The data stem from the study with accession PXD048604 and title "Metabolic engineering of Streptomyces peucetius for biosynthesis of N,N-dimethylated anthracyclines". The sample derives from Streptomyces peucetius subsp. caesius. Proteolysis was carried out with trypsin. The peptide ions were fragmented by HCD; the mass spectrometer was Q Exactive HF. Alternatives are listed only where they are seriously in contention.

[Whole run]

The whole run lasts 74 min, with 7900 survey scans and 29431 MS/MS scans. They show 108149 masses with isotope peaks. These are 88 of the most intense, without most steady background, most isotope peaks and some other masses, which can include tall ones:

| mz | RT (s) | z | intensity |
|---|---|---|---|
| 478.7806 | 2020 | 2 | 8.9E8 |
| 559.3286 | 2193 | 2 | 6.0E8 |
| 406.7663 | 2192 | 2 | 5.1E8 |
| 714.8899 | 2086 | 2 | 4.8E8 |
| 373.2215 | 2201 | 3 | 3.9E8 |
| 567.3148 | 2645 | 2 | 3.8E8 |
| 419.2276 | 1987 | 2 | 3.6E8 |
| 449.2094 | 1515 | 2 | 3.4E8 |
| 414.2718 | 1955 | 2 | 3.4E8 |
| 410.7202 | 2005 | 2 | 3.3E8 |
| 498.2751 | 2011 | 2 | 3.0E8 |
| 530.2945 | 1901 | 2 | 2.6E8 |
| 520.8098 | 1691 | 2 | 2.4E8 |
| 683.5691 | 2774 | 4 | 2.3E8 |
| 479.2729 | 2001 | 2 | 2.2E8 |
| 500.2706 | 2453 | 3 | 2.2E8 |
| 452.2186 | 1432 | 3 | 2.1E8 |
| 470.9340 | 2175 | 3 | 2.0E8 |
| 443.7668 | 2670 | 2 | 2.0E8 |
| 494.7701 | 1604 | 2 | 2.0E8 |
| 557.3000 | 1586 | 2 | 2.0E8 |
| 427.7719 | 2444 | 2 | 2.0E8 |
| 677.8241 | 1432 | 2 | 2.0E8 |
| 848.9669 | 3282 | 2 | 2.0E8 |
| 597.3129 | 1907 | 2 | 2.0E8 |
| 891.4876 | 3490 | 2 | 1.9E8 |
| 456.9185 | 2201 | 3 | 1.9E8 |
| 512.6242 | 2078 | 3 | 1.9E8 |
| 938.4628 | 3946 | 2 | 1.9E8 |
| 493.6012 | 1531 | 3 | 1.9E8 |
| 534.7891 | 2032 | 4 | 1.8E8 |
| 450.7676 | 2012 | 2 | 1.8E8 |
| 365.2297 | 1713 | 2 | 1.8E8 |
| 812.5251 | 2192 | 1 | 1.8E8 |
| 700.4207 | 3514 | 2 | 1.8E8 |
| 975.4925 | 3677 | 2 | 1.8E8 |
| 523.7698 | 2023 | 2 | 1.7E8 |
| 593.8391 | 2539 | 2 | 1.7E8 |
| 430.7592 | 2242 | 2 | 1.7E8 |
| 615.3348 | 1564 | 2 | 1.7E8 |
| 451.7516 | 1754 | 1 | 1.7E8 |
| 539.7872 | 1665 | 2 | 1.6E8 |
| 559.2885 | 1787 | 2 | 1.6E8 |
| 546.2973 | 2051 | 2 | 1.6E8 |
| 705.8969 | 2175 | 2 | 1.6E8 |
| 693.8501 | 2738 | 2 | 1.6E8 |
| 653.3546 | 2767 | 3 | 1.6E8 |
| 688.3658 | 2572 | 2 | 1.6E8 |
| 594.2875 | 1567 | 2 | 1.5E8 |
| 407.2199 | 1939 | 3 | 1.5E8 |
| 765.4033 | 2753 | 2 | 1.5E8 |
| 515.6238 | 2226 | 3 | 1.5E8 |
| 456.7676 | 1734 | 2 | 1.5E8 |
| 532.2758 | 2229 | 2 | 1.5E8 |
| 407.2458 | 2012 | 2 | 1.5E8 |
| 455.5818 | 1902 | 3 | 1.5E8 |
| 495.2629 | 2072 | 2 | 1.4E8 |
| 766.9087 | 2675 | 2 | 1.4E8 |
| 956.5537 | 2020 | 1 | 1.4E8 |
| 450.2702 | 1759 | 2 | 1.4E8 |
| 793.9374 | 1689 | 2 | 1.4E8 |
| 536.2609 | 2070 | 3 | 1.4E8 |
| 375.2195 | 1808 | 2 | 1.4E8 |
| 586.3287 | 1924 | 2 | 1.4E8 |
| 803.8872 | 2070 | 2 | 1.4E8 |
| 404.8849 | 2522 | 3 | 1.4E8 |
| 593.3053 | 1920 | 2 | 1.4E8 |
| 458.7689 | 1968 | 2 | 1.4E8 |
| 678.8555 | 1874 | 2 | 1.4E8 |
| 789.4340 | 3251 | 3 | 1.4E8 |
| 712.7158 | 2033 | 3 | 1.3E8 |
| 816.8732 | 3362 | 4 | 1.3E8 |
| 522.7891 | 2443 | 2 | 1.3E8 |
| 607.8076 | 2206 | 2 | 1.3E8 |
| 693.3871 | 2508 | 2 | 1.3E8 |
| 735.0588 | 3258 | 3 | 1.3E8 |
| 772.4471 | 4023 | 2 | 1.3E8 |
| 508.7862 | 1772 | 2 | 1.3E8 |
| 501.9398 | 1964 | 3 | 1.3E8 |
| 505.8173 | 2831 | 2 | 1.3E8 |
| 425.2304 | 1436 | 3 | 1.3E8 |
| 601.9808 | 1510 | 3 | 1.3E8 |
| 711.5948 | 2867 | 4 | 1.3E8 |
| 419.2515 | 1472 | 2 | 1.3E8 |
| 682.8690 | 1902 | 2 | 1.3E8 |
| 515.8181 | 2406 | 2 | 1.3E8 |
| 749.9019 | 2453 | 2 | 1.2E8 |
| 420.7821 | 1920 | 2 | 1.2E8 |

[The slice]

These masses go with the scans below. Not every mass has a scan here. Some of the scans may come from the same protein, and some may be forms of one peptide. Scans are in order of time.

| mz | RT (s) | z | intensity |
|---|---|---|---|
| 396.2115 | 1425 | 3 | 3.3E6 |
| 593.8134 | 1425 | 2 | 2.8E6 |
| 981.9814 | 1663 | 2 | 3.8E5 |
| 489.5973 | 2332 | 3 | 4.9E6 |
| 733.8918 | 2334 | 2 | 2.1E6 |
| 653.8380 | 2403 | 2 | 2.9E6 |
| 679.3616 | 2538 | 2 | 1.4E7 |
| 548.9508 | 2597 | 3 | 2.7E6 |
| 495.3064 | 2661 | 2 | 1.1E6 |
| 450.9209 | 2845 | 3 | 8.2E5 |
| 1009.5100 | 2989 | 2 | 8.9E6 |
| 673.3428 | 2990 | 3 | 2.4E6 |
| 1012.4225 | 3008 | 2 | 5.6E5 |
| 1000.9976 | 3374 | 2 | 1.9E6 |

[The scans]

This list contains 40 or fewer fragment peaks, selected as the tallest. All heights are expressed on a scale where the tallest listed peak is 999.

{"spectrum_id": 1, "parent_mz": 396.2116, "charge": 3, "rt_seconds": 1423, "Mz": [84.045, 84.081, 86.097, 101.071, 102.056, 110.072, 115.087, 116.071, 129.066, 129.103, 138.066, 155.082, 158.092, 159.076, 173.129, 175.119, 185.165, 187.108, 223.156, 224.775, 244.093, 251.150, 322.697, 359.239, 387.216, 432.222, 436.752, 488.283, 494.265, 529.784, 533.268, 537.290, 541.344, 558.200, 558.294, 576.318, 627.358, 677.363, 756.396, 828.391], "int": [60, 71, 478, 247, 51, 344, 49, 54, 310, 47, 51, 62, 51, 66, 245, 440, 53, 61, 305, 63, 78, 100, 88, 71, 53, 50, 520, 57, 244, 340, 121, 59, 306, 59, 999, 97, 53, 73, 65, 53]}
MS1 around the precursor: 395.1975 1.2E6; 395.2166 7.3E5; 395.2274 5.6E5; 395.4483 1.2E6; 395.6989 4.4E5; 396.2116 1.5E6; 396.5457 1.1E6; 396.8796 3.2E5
Shortlist:
1. AGADVEREALR (confidence 99%)
Ions assigned: 558.294 (y10^2) | 436.752 (y7^2) | 86.097 (Imm-L/I) | 175.119 (y1) | 529.784 (y9^2) | 129.066 (b2) | 101.071 (a2) | 494.265 (y8^2) | 322.697 (y5^2) | 244.093 (int GAD) | 359.239 (y3) | 756.396 (y6-17) | 84.045 (Imm-E-18) | 488.283 (y4) | 627.358 (y5-17) | 828.391 (b8) | 387.216 (y6^2) | 158.092 (y1-17) | 102.056 (Imm-E)

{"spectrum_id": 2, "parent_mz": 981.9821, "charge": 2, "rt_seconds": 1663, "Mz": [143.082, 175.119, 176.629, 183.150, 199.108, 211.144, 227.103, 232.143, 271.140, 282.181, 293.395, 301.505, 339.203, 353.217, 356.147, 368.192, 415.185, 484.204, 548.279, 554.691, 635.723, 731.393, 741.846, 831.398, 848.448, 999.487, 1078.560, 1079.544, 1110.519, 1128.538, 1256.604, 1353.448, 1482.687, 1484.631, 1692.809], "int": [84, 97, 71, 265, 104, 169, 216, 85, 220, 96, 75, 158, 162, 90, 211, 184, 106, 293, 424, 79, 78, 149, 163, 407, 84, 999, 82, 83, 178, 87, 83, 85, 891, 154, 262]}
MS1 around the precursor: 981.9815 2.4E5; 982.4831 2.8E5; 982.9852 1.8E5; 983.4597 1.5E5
Shortlist:
1. AAQPLPEEQPAPADSTQGR (confidence 99%)
Ions assigned: 999.487 (y10) | 1482.687 (y14) | 548.279 (y5) | 831.398 (y8) | 484.204 (int PEEQ) | 183.150 (int PL-28) | 1692.809 (y16) | 271.140 (b3) | 227.103 (int PE) | 356.147 (int PEE) | 368.192 (b4) | 1110.519 (y11-17) | 211.144 (int PL) | 741.846 (y14^2) | 339.203 (int QPL) | 199.108 (int PE-28) | 175.119 (y1) | 232.143 (y2) | 143.082 (b2) | 1256.604 (y12)

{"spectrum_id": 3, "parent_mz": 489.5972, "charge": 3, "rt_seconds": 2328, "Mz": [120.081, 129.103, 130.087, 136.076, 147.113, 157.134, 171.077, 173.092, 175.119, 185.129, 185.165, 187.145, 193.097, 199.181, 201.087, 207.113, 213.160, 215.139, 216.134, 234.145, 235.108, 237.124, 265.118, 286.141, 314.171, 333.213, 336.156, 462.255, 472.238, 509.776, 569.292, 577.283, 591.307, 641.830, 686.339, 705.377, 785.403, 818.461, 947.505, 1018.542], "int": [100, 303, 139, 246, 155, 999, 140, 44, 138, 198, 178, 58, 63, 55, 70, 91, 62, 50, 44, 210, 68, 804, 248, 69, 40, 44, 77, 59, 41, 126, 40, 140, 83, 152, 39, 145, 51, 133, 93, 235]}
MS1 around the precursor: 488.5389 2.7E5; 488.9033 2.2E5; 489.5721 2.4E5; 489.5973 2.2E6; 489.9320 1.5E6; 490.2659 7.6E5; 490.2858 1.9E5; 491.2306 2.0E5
Shortlist:
1. AITYAELKDEVSK (confidence 99%)
Ions assigned: 157.134 (a2) | 237.124 (int TY-28) | 129.103 (y1-18) | 265.118 (int TY) | 136.076 (Imm-Y) | 1018.542 (y9) | 234.145 (y2) | 185.129 (b2) | 147.113 (y1) | 641.830 (y11^2) | 705.377 (y6) | 577.283 (y5) | 130.087 (y1-17) | 818.461 (y7) | 509.776 (y9^2) | 947.505 (y8) | 207.113 (int YA-28) | 591.307 (y10^2) | 336.156 (int TYA) | 201.087 (int AE) | 235.108 (int YA) | 462.255 (y4) | 187.145 (int IT-28) | 215.139 (int IT) | 216.134 (y2-18) | 173.092 (int AE-28) | 333.213 (y3) | 472.238 (int KDEV) | 314.171 (int AEL)

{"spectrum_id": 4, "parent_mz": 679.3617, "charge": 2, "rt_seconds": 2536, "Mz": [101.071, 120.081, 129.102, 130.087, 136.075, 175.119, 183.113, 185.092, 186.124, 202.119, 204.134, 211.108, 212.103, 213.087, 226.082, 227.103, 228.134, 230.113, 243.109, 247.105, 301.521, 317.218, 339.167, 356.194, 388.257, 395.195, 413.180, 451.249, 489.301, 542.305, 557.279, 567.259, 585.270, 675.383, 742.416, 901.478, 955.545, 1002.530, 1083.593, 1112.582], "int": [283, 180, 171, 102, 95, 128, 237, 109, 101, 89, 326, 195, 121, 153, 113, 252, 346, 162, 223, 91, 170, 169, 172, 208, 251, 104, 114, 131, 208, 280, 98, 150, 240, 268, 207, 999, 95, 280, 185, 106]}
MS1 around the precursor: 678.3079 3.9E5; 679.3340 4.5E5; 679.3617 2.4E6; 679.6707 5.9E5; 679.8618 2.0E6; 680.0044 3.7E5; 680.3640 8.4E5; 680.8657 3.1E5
Shortlist:
1. LNQTPEWTALGK (confidence 99%)
Ions assigned: 901.478 (y8) | 228.134 (b2) | 204.134 (y2) | 101.071 (Imm-Q) | 1002.530 (y9) | 675.383 (y6) | 227.103 (int PE) | 388.257 (y4) | 585.270 (int PEWTA) | 243.109 (int NQ) | 356.194 (b3) | 489.301 (y5) | 211.108 (b2-17) | 339.167 (b3-17) | 129.102 (y1-18) | 317.218 (y3) | 230.113 (int QT) | 451.249 (y8^2) | 212.103 (int QT-18) | 413.180 (int PEW) | 1112.582 (y10-18) | 130.087 (y1-17) | 186.124 (y2-18) | 557.279 (y10-17^2) | 202.119 (int QT-28)

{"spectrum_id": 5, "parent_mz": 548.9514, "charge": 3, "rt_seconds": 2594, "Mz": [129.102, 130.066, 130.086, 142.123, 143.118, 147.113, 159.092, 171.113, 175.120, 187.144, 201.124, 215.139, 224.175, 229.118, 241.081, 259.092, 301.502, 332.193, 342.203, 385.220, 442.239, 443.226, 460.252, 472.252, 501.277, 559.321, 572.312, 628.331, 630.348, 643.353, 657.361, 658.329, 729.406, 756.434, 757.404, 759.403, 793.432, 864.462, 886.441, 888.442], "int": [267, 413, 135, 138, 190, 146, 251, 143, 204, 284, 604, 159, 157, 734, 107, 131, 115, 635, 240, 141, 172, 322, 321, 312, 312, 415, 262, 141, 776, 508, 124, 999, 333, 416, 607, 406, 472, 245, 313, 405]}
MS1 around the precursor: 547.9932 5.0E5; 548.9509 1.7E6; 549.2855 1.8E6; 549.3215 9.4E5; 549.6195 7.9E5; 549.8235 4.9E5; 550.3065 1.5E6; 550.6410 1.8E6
Shortlist: unknown

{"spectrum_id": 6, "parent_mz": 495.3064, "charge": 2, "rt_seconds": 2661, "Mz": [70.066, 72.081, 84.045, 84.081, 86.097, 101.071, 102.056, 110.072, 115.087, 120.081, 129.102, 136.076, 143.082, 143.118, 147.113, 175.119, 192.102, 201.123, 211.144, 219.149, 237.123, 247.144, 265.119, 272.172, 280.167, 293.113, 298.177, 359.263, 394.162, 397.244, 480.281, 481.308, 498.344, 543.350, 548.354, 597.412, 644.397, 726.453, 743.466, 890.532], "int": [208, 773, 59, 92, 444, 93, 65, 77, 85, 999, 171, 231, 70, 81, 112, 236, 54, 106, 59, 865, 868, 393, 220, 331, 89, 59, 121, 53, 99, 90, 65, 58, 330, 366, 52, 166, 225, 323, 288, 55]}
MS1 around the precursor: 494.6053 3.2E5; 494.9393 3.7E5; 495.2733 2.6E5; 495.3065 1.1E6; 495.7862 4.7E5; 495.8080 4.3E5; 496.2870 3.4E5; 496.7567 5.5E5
Shortlist:
1. VFVTPSLVK (confidence 99%)
Ions assigned: 120.081 (Imm-F) | 219.149 (a2) | 72.081 (Imm-V) | 86.097 (Imm-L/I) | 247.144 (b2) | 543.350 (y5) | 743.466 (y7) | 644.397 (y6) | 70.066 (Imm-P) | 129.102 (y1-18) | 298.177 (int VTP) | 147.113 (y1) | 201.123 (int VT) | 84.081 (Imm-K-17) | 397.244 (int PSLV) | 280.167 (int VTP-18) | 890.532 (y8) | 359.263 (y3)

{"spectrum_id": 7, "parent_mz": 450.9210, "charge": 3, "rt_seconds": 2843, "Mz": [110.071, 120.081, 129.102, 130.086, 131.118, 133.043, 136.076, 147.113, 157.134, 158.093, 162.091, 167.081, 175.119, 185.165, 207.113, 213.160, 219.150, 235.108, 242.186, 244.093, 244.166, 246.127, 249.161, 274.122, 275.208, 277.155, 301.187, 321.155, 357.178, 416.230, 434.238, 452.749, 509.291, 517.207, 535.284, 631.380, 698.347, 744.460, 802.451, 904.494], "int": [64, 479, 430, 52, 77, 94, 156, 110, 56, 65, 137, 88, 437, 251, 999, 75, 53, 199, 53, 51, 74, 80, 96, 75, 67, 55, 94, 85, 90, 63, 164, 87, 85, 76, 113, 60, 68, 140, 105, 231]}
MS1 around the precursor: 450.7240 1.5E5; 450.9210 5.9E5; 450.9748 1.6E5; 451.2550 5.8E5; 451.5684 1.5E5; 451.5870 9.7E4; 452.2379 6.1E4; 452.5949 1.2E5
Shortlist:
1. SFVLC(cam)LNEIKK (confidence 99%)
Ions assigned: 207.113 (a2) | 120.081 (Imm-F) | 129.102 (y1-18) | 185.165 (int VL-28) | 904.494 (y7) | 235.108 (b2) | 744.460 (y6) | 147.113 (y1) | 133.043 (Imm-C(cam)) | 357.178 (int LNE) | 452.749 (y7^2) | 509.291 (y8^2) | 246.127 (int LC(cam)-28) | 517.207 (int C(cam)LNE) | 213.160 (int VL) | 274.122 (int LC(cam)) | 275.208 (y2) | 631.380 (y5) | 242.186 (int IK) | 130.086 (y1-17) | 244.093 (int NE)

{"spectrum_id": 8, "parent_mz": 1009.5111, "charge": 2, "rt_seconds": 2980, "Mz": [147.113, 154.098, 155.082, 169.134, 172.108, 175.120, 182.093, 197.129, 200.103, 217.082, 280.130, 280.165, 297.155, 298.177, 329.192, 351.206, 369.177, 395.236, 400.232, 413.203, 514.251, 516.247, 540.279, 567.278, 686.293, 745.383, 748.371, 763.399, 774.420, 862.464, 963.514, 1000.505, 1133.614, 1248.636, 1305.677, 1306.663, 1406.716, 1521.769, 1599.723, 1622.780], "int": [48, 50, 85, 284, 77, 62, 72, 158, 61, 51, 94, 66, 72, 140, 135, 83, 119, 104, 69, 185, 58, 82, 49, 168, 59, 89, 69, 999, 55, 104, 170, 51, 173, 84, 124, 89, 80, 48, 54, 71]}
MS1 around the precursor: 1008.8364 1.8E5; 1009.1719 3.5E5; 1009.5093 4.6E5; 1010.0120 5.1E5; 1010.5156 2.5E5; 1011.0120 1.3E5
Shortlist:
1. QAPVTDTGDGITVPVGDFTK (confidence 99%)
Ions assigned: 763.399 (y7) | 169.134 (int PV-28) | 413.203 (int PVTD) | 1133.614 (y11) | 963.514 (y9) | 567.278 (y5) | 197.129 (int PV) | 298.177 (int PVT) | 1305.677 (y13) | 369.177 (int PVGD) | 862.464 (y8) | 395.236 (y3) | 280.130 (b3-17) | 745.383 (y7-18) | 1248.636 (y12) | 516.247 (int PVGDF) | 1406.716 (y14) | 172.108 (a2) | 182.093 (b2-18) | 297.155 (b3) | 1622.780 (y16) | 280.165 (int PVT-18) | 200.103 (b2) | 514.251 (int PVTDT) | 1000.505 (parent-18^2) | 217.082 (int TD) | 1521.769 (y15) | 147.113 (y1)

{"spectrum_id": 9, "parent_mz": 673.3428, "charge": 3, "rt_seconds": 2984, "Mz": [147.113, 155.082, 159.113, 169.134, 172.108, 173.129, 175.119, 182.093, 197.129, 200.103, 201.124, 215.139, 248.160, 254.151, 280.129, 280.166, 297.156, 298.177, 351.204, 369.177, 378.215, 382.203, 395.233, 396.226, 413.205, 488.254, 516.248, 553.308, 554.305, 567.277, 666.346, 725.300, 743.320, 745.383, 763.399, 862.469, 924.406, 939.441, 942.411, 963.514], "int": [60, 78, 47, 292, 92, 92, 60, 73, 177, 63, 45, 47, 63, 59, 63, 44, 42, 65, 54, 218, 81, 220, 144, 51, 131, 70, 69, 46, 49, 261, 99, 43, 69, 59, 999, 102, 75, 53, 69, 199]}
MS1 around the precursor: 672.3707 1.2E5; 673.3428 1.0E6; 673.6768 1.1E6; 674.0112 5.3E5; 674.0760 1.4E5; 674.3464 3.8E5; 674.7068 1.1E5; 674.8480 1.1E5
The same neutral mass as scan 8, at another charge and at about the same time. The peaks in common include that scan's b2, b3, y1, y3, y5, y7, y8 and y9.
Shortlist:
1. QAPVTDTGDGITVPVGDFTK (confidence 99%)
Ions assigned: 763.399 (y7) | 169.134 (int PV-28) | 567.277 (y5) | 382.203 (y7^2) | 369.177 (int PVGD) | 963.514 (y9) | 197.129 (int PV) | 395.233 (y3) | 413.205 (int PVTD) | 862.469 (y8) | 666.346 (y6) | 172.108 (a2) | 173.129 (int VT-28) | 378.215 (b4-18) | 924.406 (b10-18) | 182.093 (b2-18) | 942.411 (b10) | 516.248 (int PVGDF) | 298.177 (int PVT) | 248.160 (y2) | 280.129 (b3-17) | 200.103 (b2) | 147.113 (y1) | 254.151 (int PVG) | 745.383 (y7-18) | 396.226 (b4) | 215.139 (int IT) | 201.124 (int VT) | 280.166 (int PVT-18) | 297.156 (b3)

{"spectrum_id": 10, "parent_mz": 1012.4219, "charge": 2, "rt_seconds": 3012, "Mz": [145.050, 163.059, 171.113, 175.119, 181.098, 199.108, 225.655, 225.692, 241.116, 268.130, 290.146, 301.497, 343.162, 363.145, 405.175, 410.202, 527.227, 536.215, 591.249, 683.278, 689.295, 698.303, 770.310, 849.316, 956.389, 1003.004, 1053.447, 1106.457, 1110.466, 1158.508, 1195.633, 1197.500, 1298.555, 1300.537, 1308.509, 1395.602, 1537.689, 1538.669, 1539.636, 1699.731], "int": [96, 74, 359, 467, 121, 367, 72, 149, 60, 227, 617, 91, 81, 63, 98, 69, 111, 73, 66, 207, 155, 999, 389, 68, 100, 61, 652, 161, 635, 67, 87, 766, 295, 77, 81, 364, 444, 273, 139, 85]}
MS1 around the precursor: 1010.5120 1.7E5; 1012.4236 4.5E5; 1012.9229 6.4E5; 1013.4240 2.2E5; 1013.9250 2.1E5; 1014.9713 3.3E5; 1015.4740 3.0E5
Shortlist: no reliable match

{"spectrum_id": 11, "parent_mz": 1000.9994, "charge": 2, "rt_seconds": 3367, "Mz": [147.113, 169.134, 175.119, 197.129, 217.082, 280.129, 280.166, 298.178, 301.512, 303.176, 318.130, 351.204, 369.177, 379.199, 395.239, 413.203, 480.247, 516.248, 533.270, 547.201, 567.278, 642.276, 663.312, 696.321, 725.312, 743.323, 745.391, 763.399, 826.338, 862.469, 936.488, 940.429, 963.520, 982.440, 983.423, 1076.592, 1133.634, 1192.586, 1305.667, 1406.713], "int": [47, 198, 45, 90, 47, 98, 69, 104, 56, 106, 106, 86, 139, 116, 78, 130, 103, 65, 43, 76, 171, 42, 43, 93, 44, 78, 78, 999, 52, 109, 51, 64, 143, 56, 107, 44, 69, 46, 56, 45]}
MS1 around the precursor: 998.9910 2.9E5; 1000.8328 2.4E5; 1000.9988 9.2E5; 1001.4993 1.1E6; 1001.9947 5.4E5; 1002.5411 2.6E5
Against scan 9, the neutral mass is about 17.02 Da lighter. The peaks in common include scan 9's y1, y5, y7, y8 and y9. Shifted by that mass: that scan's b3 to 280.129, b4 to 379.199.
Shortlist:
1. (pyro)-QAPVTDTGDGITVPVGDFTK (confidence 99%)
Ions assigned: 763.399 (y7) | 169.134 (int PV-28) | 567.278 (y5) | 963.520 (y9) | 369.177 (int PVGD) | 413.203 (int PVTD) | 379.199 (b4) | 862.469 (y8) | 318.130 (int TDT) | 298.178 (int PVT) | 480.247 (b5) | 280.129 (b3) | 696.321 (b7) | 197.129 (int PV) | 351.204 (a4) | 745.391 (y7-18) | 280.166 (int PVT-18) | 1133.634 (y11) | 516.248 (int PVGDF) | 1305.667 (y13) | 147.113 (y1) | 217.082 (int TD) | 1406.713 (y14) | 1076.592 (y10)

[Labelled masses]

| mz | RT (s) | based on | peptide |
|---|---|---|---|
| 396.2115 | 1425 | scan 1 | AGADVEREALR |
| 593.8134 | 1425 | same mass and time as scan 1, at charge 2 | AGADVEREALR |
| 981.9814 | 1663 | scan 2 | AAQPLPEEQPAPADSTQGR |
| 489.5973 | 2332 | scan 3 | AITYAELKDEVSK |
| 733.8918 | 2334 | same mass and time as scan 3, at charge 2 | AITYAELKDEVSK |
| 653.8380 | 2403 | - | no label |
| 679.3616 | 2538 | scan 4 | LNQTPEWTALGK |
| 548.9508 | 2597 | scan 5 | no label |
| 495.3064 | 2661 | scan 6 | VFVTPSLVK |
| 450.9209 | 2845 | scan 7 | SFVLC(cam)LNEIKK |
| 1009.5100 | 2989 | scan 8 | QAPVTDTGDGITVPVGDFTK |
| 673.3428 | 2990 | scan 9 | QAPVTDTGDGITVPVGDFTK |
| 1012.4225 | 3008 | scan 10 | no label |
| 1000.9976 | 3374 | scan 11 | (pyro)-QAPVTDTGDGITVPVGDFTK |